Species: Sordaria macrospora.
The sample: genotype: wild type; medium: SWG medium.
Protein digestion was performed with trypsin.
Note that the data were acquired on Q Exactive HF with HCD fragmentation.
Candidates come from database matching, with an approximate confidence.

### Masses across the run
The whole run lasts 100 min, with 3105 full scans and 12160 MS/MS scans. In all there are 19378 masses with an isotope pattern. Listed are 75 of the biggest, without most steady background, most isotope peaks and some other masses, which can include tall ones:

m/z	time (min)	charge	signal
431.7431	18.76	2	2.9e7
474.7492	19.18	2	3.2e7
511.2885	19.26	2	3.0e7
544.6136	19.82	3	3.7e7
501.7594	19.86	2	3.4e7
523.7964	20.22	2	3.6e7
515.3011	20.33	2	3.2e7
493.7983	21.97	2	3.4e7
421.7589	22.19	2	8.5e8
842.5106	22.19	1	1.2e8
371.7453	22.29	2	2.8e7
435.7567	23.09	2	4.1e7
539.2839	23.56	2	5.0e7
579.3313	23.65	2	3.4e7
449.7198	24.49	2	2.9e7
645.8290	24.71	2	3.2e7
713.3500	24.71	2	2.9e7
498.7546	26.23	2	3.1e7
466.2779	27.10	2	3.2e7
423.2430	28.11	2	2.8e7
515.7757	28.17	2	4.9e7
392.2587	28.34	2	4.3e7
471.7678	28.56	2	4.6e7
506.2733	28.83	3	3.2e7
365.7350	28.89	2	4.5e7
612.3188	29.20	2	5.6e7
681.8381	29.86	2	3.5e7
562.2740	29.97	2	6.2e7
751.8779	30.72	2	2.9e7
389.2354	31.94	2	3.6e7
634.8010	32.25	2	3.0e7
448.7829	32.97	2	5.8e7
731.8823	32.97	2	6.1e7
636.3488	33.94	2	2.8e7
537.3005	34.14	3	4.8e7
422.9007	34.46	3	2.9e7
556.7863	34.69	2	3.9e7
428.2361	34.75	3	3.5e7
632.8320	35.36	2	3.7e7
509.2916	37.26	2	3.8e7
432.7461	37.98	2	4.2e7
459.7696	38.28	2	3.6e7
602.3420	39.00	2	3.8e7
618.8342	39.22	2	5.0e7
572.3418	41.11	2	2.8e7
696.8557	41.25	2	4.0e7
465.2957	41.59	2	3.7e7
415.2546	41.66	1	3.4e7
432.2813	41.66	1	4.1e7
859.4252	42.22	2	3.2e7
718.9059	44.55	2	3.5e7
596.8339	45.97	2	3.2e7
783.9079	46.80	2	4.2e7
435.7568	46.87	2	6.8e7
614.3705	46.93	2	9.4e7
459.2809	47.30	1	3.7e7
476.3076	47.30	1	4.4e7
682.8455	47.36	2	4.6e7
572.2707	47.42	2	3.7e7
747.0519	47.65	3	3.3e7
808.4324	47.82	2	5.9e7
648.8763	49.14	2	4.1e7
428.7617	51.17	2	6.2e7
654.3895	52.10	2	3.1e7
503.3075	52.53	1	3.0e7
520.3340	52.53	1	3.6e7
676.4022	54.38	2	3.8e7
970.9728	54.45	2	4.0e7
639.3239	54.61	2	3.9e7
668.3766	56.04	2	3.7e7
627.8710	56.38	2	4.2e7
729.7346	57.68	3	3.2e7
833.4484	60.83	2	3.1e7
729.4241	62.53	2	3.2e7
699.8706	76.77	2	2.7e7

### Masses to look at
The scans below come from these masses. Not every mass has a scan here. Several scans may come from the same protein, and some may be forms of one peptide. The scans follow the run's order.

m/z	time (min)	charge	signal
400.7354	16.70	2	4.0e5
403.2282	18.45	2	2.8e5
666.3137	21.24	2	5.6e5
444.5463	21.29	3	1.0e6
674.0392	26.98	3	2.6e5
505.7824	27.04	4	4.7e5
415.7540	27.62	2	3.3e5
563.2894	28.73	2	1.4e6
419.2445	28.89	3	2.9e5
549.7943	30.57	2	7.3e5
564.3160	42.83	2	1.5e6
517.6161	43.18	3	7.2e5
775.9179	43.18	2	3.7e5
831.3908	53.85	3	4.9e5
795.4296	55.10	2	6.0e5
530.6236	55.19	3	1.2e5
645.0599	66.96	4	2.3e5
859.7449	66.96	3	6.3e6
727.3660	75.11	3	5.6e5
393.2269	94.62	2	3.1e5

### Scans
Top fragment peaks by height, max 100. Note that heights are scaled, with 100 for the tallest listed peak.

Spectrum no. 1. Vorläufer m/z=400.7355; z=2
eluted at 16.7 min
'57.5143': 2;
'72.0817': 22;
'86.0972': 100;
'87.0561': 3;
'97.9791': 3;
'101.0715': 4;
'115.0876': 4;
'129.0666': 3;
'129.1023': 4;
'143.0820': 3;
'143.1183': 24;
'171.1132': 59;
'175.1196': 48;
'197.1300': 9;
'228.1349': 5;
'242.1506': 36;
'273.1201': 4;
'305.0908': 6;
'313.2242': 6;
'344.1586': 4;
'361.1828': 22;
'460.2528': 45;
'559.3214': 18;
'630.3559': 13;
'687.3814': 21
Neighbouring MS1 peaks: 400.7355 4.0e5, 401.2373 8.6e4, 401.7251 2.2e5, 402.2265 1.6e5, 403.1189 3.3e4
Peak labels:
| m/z | ion |
|---|---|
| 175.1196 | y1 |
| 361.1828 | y3 |
| 460.2528 | y4 |
| 559.3214 | y5 |
| 630.3559 | y6 |
| 687.3814 | y7 |
| 171.1132 | b2 |
| 242.1506 | b3 |
| 273.1201 | y2-NH3 |
| 344.1586 | y3-NH3 |
| 143.1183 | a2 |
| 101.0715 | int GA-CO |
| 129.0666 | int GA |
| 228.1349 | int GAV |
| 72.0817 | immonium V |
| 86.0972 | immonium L/I |
Proposed peptide: LGAVVADR
Confidence in the match: very high

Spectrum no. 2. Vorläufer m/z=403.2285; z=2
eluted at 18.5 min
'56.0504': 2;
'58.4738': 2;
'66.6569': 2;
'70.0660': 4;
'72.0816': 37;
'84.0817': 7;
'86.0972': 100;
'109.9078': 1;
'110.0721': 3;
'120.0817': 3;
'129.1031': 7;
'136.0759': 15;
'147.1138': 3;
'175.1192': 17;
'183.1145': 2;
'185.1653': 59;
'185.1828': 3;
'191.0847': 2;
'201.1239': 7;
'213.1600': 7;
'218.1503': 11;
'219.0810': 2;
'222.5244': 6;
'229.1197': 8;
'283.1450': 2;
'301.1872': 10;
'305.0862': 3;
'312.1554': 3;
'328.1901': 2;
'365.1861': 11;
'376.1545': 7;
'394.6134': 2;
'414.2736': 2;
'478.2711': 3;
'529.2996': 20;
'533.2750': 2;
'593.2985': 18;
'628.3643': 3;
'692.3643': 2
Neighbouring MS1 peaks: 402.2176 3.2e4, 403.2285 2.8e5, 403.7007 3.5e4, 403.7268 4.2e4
Peak labels:
| m/z | ion |
|---|---|
| 147.1138 | y1 |
| 218.1503 | y2 |
| 365.1861 | y3 |
| 478.2711 | y4 |
| 593.2985 | y5 |
| 692.3643 | y6 |
| 213.1600 | b2 |
| 328.1901 | b3 |
| 129.1031 | y1-H2O |
| 201.1239 | y2-NH3 |
| 301.1872 | y3-CH4SO |
| 414.2736 | y4-CH4SO |
| 529.2996 | y5-CH4SO |
| 628.3643 | y6-CH4SO |
| 185.1653 | a2 |
| 191.0847 | int M[+15.9949]A-CO |
| 219.0810 | int M[+15.9949]A |
| 229.1197 | int DI |
| 376.1545 | int DIM[+15.9949] |
| 72.0816 | immonium V |
| 84.0817 | immonium K-NH3 |
| 86.0972 | immonium L/I |
Proposed peptide: LVDIM[+15.9949]AK
Confidence in the match: very high

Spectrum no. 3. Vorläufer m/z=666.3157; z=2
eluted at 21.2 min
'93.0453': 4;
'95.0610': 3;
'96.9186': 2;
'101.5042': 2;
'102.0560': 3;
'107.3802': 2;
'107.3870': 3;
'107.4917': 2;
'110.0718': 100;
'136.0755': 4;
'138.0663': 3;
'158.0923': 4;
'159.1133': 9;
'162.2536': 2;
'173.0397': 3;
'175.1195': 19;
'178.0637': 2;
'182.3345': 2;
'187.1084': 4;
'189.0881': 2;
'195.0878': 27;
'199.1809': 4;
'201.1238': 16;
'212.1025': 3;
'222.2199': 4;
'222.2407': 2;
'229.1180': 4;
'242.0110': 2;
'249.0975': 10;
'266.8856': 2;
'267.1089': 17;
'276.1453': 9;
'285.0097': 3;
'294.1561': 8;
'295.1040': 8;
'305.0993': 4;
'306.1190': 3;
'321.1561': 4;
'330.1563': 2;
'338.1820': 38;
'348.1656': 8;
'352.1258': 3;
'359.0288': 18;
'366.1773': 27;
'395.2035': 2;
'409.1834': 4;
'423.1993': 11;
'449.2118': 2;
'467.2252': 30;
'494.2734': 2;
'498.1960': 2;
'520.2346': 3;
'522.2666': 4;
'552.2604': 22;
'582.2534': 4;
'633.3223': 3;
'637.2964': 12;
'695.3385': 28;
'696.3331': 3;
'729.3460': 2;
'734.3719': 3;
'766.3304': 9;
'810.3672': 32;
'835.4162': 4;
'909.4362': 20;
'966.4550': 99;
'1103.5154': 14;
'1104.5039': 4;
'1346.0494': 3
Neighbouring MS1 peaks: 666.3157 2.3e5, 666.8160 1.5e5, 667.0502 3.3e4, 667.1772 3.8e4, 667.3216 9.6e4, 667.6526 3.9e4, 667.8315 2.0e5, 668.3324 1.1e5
Peak labels:
| m/z | ion |
|---|---|
| 175.1195 | y1 |
| 338.1820 | y2 |
| 467.2252 | y3 |
| 582.2534 | y4 |
| 695.3385 | y5 |
| 810.3672 | y6 |
| 909.4362 | y7 |
| 966.4550 | y8 |
| 1103.5154 | y9 |
| 552.2604 | y9++ |
| 229.1180 | b2 |
| 366.1773 | b3 |
| 423.1993 | b4 |
| 522.2666 | b5 |
| 637.2964 | b6 |
| 158.0923 | y1-NH3 |
| 321.1561 | y2-NH3 |
| 449.2118 | y3-H2O |
| 201.1238 | a2 |
| 395.2035 | a4 |
| 494.2734 | a5 |
| 195.0878 | int HG |
| 249.0975 | int EH-H2O |
| 267.1089 | int EH |
| 294.1561 | int HGV |
| 409.1834 | int HGVD |
| 102.0560 | immonium E |
| 110.0718 | immonium H |
| 136.0755 | immonium Y |
Proposed peptide: VEHGVDLDEYR
Confidence in the match: very high

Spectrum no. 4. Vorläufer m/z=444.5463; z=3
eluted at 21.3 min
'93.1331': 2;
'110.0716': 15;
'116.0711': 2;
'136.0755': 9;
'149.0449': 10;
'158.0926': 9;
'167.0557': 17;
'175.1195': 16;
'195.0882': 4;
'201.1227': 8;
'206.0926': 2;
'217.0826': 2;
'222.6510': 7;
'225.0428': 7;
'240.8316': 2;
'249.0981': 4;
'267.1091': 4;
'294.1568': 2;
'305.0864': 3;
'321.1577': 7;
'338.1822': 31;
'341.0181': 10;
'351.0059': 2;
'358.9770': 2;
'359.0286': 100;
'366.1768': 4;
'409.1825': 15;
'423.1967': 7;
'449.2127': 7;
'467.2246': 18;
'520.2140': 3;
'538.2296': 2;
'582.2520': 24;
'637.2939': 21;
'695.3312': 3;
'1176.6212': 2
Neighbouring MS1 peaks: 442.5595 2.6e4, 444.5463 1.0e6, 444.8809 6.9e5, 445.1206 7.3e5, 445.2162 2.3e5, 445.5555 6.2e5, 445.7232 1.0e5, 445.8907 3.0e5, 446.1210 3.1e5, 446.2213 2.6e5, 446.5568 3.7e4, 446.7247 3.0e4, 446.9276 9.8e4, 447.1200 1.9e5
Same neutral mass as scan 3, in a different charge state and at about the same time. The peaks in common include scan 3's b3, b4, b6, y1, y2, y3, y4 and y5.
Peak labels:
| m/z | ion |
|---|---|
| 175.1195 | y1 |
| 338.1822 | y2 |
| 467.2246 | y3 |
| 582.2520 | y4 |
| 695.3312 | y5 |
| 366.1768 | b3 |
| 423.1967 | b4 |
| 637.2939 | b6 |
| 158.0926 | y1-NH3 |
| 321.1577 | y2-NH3 |
| 449.2127 | y3-H2O |
| 201.1227 | a2 |
| 195.0882 | int HG |
| 249.0981 | int EH-H2O |
| 267.1091 | int EH |
| 294.1568 | int HGV |
| 409.1825 | int HGVD |
| 110.0716 | immonium H |
| 136.0755 | immonium Y |
Proposed peptide: VEHGVDLDEYR
Confidence in the match: very high

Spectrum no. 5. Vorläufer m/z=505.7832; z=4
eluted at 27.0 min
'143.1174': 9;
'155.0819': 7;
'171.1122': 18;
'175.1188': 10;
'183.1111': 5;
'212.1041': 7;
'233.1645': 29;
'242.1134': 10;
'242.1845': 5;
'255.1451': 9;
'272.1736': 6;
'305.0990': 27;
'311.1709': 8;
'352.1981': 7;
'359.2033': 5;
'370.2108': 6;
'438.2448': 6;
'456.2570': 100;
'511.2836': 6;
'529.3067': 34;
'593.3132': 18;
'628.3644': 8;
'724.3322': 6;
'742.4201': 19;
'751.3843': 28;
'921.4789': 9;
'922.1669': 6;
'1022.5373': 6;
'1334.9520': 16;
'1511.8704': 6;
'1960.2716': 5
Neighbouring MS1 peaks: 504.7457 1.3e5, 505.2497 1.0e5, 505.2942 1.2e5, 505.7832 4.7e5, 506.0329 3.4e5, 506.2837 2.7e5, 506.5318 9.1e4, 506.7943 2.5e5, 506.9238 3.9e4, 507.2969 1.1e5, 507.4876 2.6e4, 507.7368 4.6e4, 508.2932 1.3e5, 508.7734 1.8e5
Peak labels:
| m/z | ion |
|---|---|
| 175.1188 | y1 |
| 272.1736 | y2 |
| 359.2033 | y3 |
| 456.2570 | y4 |
| 593.3132 | y5 |
| 751.3843 | y7 |
| 1022.5373 | y10 |
| 255.1451 | y2-NH3 |
| 438.2448 | y4-H2O |
| 233.1645 | a2 |
| 143.1174 | int GL-CO |
| 155.0819 | int PG |
| 171.1122 | int GL |
| 242.1134 | int PGS |
| 242.1845 | int LK |
| 370.2108 | int KPGS |
Proposed peptide: FLKPGSPTGLTGLGTHPSPR
Confidence in the match: high

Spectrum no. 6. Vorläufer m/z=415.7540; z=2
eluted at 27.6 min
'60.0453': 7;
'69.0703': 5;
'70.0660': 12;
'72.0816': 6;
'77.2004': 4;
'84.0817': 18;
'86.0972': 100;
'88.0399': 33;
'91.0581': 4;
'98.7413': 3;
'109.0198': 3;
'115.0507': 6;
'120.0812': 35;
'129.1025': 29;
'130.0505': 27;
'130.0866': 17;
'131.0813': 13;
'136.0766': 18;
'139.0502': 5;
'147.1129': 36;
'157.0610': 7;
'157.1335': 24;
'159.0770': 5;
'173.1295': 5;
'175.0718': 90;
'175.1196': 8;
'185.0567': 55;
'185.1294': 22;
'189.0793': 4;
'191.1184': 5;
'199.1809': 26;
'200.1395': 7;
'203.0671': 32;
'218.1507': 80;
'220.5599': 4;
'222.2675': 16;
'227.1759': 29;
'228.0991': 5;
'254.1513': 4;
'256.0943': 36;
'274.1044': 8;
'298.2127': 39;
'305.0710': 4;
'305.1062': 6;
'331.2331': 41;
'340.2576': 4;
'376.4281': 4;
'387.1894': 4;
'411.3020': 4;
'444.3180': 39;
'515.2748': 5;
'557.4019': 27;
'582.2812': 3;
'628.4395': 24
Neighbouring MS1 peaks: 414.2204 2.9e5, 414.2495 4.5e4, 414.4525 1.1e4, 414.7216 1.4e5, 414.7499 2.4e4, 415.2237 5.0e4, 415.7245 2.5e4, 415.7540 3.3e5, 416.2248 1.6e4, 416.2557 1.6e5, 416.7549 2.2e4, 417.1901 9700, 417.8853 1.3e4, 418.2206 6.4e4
Peak labels:
| m/z | ion |
|---|---|
| 147.1129 | y1 |
| 218.1507 | y2 |
| 331.2331 | y3 |
| 444.3180 | y4 |
| 557.4019 | y5 |
| 628.4395 | y6 |
| 203.0671 | b2 |
| 274.1044 | b3 |
| 387.1894 | b4 |
| 129.1025 | y1-H2O |
| 130.0866 | y1-NH3 |
| 200.1395 | y2-H2O |
| 185.0567 | b2-H2O |
| 256.0943 | b3-H2O |
| 88.0399 | a1 |
| 175.0718 | a2 |
| 131.0813 | int SA-CO |
| 157.1335 | int AI-CO |
| 159.0770 | int SA |
| 185.1294 | int AI |
| 199.1809 | int IL-CO |
| 227.1759 | int IL |
| 298.2127 | int AIL |
| 340.2576 | int ILL |
| 60.0453 | immonium S |
| 84.0817 | immonium K-NH3 |
| 86.0972 | immonium L/I |
Proposed peptide: DSAILLAK
Confidence in the match: very high

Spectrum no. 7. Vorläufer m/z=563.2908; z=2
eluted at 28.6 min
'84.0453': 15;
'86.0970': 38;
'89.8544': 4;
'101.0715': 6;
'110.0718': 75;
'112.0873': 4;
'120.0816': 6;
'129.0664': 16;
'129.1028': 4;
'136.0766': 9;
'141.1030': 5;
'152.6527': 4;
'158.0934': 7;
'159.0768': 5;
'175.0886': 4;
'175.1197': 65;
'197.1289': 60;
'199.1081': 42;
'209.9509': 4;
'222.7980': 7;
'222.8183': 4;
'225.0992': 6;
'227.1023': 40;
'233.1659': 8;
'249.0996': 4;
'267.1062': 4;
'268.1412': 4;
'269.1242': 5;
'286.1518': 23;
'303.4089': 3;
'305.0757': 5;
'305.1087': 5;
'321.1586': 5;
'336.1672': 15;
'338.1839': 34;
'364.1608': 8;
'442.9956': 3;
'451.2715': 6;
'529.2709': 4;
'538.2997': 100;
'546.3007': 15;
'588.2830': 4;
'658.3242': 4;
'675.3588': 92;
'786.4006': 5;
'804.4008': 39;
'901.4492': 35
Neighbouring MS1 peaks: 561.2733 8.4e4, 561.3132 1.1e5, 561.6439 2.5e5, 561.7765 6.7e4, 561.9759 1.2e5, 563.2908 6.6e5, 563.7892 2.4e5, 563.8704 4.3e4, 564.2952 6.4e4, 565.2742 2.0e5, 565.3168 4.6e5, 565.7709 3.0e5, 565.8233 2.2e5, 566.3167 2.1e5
Peak labels:
| m/z | ion |
|---|---|
| 175.1197 | y1 |
| 338.1839 | y2 |
| 451.2715 | y3 |
| 538.2997 | y4 |
| 675.3588 | y5 |
| 804.4008 | y6 |
| 901.4492 | y7 |
| 588.2830 | b5 |
| 158.0934 | y1-NH3 |
| 321.1586 | y2-NH3 |
| 658.3242 | y5-NH3 |
| 786.4006 | y6-H2O |
| 84.0453 | a1 |
| 197.1289 | a2 |
| 199.1081 | int PE-CO |
| 225.0992 | int HS |
| 227.1023 | int PE |
| 364.1608 | int PEH |
| 86.0970 | immonium L/I |
| 101.0715 | immonium Q |
| 110.0718 | immonium H |
| 112.0873 | immonium R-NH3 |
| 136.0766 | immonium Y |
Proposed peptide: [-17.0265]-QIPEHSLYR
Confidence in the match: very high

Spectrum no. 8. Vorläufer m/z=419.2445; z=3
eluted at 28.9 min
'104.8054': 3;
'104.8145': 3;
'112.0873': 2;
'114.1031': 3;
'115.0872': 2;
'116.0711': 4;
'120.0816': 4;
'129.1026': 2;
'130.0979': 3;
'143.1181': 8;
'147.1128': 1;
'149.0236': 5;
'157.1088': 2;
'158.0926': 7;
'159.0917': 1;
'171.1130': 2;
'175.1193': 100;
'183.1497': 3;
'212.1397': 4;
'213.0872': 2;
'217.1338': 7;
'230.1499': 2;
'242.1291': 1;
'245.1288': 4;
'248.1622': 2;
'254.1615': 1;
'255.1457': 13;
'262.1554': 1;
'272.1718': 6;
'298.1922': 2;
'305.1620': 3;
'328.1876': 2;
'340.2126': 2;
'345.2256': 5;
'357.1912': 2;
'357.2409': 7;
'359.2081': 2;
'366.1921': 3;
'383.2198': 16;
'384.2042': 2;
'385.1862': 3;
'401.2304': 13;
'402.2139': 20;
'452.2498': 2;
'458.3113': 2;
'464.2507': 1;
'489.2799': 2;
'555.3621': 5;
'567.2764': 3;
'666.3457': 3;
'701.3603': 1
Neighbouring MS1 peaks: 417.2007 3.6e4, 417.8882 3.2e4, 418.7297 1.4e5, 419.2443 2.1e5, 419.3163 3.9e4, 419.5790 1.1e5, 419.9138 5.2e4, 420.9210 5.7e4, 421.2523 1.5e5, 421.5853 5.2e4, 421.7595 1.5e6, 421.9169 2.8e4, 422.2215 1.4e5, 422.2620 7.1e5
Peak labels:
| m/z | ion |
|---|---|
| 175.1193 | y1 |
| 345.2256 | y3 |
| 458.3113 | y4 |
| 555.3621 | y5 |
| 489.2799 | b4 |
| 701.3603 | b6 |
| 157.1088 | y1-H2O |
| 158.0926 | y1-NH3 |
| 143.1181 | int AV-CO |
| 171.1130 | int AV |
| 213.0872 | int PD |
| 112.0873 | immonium R-NH3 |
| 120.0816 | immonium F |
Proposed peptide: KNFVPDPIAVR
Confidence in the match: very high

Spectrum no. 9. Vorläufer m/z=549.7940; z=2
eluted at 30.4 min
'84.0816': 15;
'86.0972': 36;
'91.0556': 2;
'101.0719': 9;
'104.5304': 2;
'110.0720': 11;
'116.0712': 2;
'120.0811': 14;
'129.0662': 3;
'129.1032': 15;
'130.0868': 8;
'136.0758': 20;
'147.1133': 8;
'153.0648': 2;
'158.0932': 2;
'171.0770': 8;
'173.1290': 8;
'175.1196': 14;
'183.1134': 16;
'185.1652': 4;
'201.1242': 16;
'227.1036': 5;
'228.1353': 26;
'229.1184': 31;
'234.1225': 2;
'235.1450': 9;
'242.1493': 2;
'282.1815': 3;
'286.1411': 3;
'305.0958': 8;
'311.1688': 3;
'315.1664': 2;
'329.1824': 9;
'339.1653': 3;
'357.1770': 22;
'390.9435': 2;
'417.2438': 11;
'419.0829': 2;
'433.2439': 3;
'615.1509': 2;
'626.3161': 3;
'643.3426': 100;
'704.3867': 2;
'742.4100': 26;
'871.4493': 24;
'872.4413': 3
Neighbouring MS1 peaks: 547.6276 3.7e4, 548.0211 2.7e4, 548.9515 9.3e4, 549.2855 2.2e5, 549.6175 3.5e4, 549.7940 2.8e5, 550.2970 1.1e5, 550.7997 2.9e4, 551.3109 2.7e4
Peak labels:
| m/z | ion |
|---|---|
| 175.1196 | y1 |
| 417.2438 | y3 |
| 643.3426 | y5 |
| 742.4100 | y6 |
| 871.4493 | y7 |
| 129.0662 | b2 |
| 228.1353 | b3 |
| 357.1770 | b4 |
| 158.0932 | y1-NH3 |
| 626.3161 | y5-NH3 |
| 339.1653 | b4-H2O |
| 101.0719 | a2 |
| 329.1824 | a4 |
| 201.1242 | int VE-CO |
| 227.1036 | int PE |
| 229.1184 | int VE |
| 86.0972 | immonium L/I |
Proposed peptide: GAVEVPELER
Confidence in the match: very high

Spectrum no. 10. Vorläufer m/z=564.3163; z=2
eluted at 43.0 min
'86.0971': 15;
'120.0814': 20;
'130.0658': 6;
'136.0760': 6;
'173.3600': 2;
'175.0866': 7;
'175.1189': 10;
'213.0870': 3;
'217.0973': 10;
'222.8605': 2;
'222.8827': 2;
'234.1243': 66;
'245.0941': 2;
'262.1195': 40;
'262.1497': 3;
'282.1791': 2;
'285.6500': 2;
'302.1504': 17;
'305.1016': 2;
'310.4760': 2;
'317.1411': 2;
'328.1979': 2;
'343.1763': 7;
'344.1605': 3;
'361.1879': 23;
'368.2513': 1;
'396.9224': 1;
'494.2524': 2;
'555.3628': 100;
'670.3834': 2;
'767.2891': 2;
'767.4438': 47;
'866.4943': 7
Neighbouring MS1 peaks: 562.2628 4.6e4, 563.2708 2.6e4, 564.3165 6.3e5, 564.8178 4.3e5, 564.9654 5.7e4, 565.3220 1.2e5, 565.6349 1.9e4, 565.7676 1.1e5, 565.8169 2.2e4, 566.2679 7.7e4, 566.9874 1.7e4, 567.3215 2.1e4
Relative to scan 8, this peptide measures about 128.09 Da lighter. The peaks in common include that scan's y1 and y5. Moved by the same mass: scan 8's b4 to 361.1879 (b3 here).
Peak labels:
| m/z | ion |
|---|---|
| 175.1189 | y1 |
| 555.3628 | y5 |
| 670.3834 | y6 |
| 767.4438 | y7 |
| 262.1195 | b2 |
| 361.1879 | b3 |
| 328.1979 | y3-NH3 |
| 245.0941 | b2-NH3 |
| 343.1763 | b3-H2O |
| 344.1605 | b3-NH3 |
| 234.1243 | a2 |
| 213.0870 | int PD |
| 86.0971 | immonium L/I |
| 120.0814 | immonium F |
Proposed peptide: NFVPDPIAVR
Confidence in the match: very high

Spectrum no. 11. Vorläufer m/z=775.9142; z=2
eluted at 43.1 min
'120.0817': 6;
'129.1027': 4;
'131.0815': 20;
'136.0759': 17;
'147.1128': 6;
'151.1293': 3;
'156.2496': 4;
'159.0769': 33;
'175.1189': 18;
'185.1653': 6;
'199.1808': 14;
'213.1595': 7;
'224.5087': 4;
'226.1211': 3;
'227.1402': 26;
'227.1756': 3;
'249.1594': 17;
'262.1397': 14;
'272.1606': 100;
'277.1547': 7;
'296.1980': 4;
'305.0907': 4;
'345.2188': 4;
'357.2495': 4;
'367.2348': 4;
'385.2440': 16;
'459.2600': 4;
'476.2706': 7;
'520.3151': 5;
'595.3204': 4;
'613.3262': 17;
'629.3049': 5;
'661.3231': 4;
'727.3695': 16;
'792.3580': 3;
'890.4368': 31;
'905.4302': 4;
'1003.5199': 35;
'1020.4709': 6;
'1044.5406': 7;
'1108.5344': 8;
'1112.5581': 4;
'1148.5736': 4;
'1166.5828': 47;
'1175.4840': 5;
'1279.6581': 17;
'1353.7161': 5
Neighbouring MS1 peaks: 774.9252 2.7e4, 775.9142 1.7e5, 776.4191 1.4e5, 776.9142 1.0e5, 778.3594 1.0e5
Peak labels:
| m/z | ion |
|---|---|
| 147.1128 | y1 |
| 262.1397 | y2 |
| 476.2706 | y4 |
| 613.3262 | y5 |
| 727.3695 | y6 |
| 890.4368 | y7 |
| 1003.5199 | y8 |
| 1166.5828 | y9 |
| 1279.6581 | y10 |
| 159.0769 | b2 |
| 272.1606 | b3 |
| 385.2440 | b4 |
| 129.1027 | y1-H2O |
| 595.3204 | y5-H2O |
| 1148.5736 | y9-H2O |
| 367.2348 | b4-H2O |
| 131.0815 | a2 |
| 357.2495 | a4 |
| 199.1808 | int LL-CO |
| 227.1756 | int LL |
| 249.1594 | int LY-CO |
| 277.1547 | int LY |
| 136.0759 | immonium Y |
Proposed peptide: SALLYLYNHTLDK
Confidence in the match: very high

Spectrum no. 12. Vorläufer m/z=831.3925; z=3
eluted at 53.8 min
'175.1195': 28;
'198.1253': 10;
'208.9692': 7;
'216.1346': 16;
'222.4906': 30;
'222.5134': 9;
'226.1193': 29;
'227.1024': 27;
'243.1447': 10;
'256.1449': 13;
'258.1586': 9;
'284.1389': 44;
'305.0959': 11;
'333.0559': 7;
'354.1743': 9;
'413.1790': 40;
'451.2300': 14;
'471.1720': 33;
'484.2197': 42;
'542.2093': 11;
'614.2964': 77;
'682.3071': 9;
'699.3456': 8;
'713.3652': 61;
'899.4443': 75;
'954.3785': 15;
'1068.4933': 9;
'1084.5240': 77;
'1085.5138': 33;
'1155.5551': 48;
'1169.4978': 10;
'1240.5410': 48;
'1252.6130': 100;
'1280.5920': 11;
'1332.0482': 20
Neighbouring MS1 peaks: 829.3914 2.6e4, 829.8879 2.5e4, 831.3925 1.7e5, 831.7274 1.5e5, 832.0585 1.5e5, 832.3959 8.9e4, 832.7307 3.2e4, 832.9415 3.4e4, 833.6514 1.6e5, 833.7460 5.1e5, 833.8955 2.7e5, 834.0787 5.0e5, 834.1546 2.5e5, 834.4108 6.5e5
Peak labels:
| m/z | ion |
|---|---|
| 175.1195 | y1 |
| 451.2300 | y3 |
| 226.1193 | y3++ |
| 614.2964 | y4 |
| 713.3652 | y5 |
| 899.4443 | y6 |
| 1084.5240 | y8 |
| 1155.5551 | y9 |
| 1252.6130 | y10 |
| 216.1346 | b2 |
| 699.3456 | b6 |
| 1169.4978 | b10 |
| 1240.5410 | b11 |
| 198.1253 | b2-H2O |
| 227.1024 | int PE |
| 256.1449 | int PW-CO |
| 284.1389 | int PW |
| 471.1720 | int PEED |
| 484.2197 | int PWEA |
| 542.2093 | int PEEDA |
Proposed peptide: SKPWEAPEEDAPAGQWVYFER
Confidence in the match: very high

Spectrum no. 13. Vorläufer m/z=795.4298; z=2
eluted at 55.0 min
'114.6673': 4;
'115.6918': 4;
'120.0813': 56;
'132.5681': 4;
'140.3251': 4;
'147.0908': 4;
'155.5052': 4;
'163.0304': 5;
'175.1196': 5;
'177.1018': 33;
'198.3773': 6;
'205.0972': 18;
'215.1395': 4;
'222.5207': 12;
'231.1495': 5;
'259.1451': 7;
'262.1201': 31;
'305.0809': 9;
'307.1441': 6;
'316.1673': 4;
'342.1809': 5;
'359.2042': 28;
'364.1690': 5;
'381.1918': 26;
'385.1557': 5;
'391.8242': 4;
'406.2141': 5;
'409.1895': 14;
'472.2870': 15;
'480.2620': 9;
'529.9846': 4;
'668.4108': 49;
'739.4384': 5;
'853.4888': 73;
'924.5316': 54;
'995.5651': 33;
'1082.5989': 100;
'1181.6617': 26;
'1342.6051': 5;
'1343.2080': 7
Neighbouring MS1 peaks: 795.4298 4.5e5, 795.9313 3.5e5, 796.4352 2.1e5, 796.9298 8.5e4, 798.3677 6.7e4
Peak labels:
| m/z | ion |
|---|---|
| 175.1196 | y1 |
| 359.2042 | y3 |
| 472.2870 | y4 |
| 668.4108 | y6 |
| 739.4384 | y7 |
| 853.4888 | y9 |
| 924.5316 | y10 |
| 995.5651 | y11 |
| 1082.5989 | y12 |
| 1181.6617 | y13 |
| 205.0972 | b2 |
| 262.1201 | b3 |
| 409.1895 | b4 |
| 342.1809 | y3-NH3 |
| 177.1018 | a2 |
| 381.1918 | a4 |
| 120.0813 | immonium F |
Proposed peptide: GFGFVSAAGGAPVLPSR
Confidence in the match: very high

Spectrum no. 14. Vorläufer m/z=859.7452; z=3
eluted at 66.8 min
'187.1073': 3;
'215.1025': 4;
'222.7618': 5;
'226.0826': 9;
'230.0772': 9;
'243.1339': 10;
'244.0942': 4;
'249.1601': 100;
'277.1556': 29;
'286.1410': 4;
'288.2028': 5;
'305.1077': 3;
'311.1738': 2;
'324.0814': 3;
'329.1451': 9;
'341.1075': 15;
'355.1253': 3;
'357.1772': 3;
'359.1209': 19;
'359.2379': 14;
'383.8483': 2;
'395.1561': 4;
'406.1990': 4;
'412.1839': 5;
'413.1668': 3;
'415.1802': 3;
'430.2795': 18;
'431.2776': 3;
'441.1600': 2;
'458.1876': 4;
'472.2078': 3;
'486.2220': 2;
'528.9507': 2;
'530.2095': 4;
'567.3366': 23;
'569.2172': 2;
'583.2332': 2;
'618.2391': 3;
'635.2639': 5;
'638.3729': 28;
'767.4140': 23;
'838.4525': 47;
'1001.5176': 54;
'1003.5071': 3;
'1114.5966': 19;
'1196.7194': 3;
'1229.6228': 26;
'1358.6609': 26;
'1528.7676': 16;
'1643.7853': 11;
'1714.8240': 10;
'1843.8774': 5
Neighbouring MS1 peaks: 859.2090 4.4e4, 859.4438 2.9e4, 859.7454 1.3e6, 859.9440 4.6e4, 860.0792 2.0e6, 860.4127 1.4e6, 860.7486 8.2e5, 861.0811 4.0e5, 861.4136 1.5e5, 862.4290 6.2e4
Peak labels:
| m/z | ion |
|---|---|
| 288.2028 | y2 |
| 359.2379 | y3 |
| 430.2795 | y4 |
| 567.3366 | y5 |
| 638.3729 | y6 |
| 767.4140 | y7 |
| 838.4525 | y8 |
| 1001.5176 | y9 |
| 1114.5966 | y10 |
| 1229.6228 | y11 |
| 1358.6609 | y12 |
| 1528.7676 | y14 |
| 1643.7853 | y15 |
| 1714.8240 | y16 |
| 1843.8774 | y17 |
| 277.1556 | b2 |
| 406.1990 | b3 |
| 635.2639 | b5 |
| 311.1738 | y6-NH3++ |
| 618.2391 | b5-NH3 |
| 249.1601 | a2 |
| 187.1073 | int DV-CO |
| 215.1025 | int DV |
| 226.0826 | int EN-H2O |
| 230.0772 | int ND |
| 243.1339 | int IE |
| 244.0942 | int EN |
| 286.1410 | int DGL |
| 329.1451 | int NDV |
| 341.1075 | int END-H2O |
| 357.1772 | int IEN |
| 359.1209 | int END |
| 415.1802 | int DVEA |
| 458.1876 | int ENDV |
Proposed peptide: YIENDVEADGLEDLYAEAHAAIR
Confidence in the match: very high

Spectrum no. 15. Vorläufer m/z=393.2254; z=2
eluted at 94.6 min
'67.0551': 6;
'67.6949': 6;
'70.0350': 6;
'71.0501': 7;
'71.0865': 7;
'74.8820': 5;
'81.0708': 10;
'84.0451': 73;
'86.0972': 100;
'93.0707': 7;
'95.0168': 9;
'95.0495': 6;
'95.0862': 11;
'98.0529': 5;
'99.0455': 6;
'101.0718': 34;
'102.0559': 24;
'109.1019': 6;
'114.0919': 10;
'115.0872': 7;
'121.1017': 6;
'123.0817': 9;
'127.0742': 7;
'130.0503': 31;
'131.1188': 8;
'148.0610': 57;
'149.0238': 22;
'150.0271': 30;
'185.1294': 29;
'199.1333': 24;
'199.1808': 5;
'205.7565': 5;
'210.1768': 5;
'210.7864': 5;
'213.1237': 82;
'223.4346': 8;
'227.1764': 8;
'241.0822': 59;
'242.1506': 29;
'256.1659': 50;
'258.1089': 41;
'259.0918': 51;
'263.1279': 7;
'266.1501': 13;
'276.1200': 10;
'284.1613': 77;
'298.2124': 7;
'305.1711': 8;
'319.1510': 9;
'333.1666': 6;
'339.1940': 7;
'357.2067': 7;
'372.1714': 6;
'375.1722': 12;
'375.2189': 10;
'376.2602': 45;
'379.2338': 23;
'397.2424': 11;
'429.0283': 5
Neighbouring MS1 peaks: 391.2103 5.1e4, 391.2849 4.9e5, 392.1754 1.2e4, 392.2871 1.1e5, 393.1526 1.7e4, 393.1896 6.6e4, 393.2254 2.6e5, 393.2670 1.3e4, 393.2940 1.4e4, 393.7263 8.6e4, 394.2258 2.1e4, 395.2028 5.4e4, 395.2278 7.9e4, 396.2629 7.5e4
Peak labels:
| m/z | ion |
|---|---|
| 148.0610 | y1 |
| 276.1200 | y2 |
| 213.1237 | b2 |
| 284.1613 | b3 |
| 397.2424 | b4 |
| 130.0503 | y1-H2O |
| 258.1089 | y2-H2O |
| 259.0918 | y2-NH3 |
| 266.1501 | b3-H2O |
| 379.2338 | b4-H2O |
| 114.0919 | a1 |
| 185.1294 | a2 |
| 256.1659 | a3 |
| 199.1808 | int LL-CO |
| 227.1764 | int LL |
| 242.1506 | int LQ |
| 298.2124 | int ALL |
| 84.0451 | immonium E-H2O |
| 86.0972 | immonium L/I |
| 101.0718 | immonium Q |
| 102.0559 | immonium E |
Proposed peptide: [+27.9949]-IAALLQE
Confidence in the match: moderate

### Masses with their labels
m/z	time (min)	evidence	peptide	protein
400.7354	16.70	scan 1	LGAVVADR	Uncharacterized protein (A0A8S9A144)
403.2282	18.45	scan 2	LVDIM[+15.9949]AK	Uncharacterized protein (A0A8S9A144)
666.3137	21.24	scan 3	VEHGVDLDEYR	Uncharacterized protein (A0A8S9A144)
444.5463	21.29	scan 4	VEHGVDLDEYR	Uncharacterized protein (A0A8S9A144)
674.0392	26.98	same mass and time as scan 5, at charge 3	FLKPGSPTGLTGLGTHPSPR	Uncharacterized protein (A0A8S9A144)
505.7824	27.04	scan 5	FLKPGSPTGLTGLGTHPSPR	Uncharacterized protein (A0A8S9A144)
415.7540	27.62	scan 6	DSAILLAK	NAD-dependent epimerase/dehydratase domain-containing protein (A0A8S8ZQG6)
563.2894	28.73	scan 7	[-17.0265]-QIPEHSLYR	Uncharacterized protein (A0A8S9A144)
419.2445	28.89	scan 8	KNFVPDPIAVR	Uncharacterized protein (A0A8S9A144)
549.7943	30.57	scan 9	GAVEVPELER	NAD-dependent epimerase/dehydratase domain-containing protein (A0A8S8ZQG6)
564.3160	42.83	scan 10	NFVPDPIAVR	Uncharacterized protein (A0A8S9A144)
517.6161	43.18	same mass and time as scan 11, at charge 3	SALLYLYNHTLDK	Uncharacterized protein (A0A8S9A144)
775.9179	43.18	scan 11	SALLYLYNHTLDK	Uncharacterized protein (A0A8S9A144)
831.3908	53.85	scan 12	SKPWEAPEEDAPAGQWVYFER	Uncharacterized protein (A0A8S9A144)
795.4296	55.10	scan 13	GFGFVSAAGGAPVLPSR	NAD-dependent epimerase/dehydratase domain-containing protein (A0A8S8ZQG6)
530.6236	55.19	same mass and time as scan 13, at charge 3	GFGFVSAAGGAPVLPSR	NAD-dependent epimerase/dehydratase domain-containing protein (A0A8S8ZQG6)
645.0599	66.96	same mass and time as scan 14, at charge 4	YIENDVEADGLEDLYAEAHAAIR	Large ribosomal subunit protein uL18 C-terminal eukaryotes domain-containing protein (A0A8S8ZYM3)
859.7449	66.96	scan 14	YIENDVEADGLEDLYAEAHAAIR	Large ribosomal subunit protein uL18 C-terminal eukaryotes domain-containing protein (A0A8S8ZYM3)
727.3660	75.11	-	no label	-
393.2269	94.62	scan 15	[+27.9949]-IAALLQE (uncertain)	Large ribosomal subunit protein uL18 C-terminal eukaryotes domain-containing protein (A0A8S8ZYM3), if the peptide is right

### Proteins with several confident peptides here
- Scans 1, 2, 3, 4, 5, 7, 8, 10, 11 and 12: 9 peptides of Uncharacterized protein (SMACR_01691, A0A8S9A144). These scans cover residues 21-53, 56-64, 174-184, 203-213, 223-230 and 271-298 of its 300 residues.
- Scans 6, 9 and 13: 3 peptides of NAD-dependent epimerase/dehydratase domain-containing protein (SMACR_06464, A0A8S8ZQG6). These scans cover residues 146-153, 162-178 and 268-277 of its 288 residues.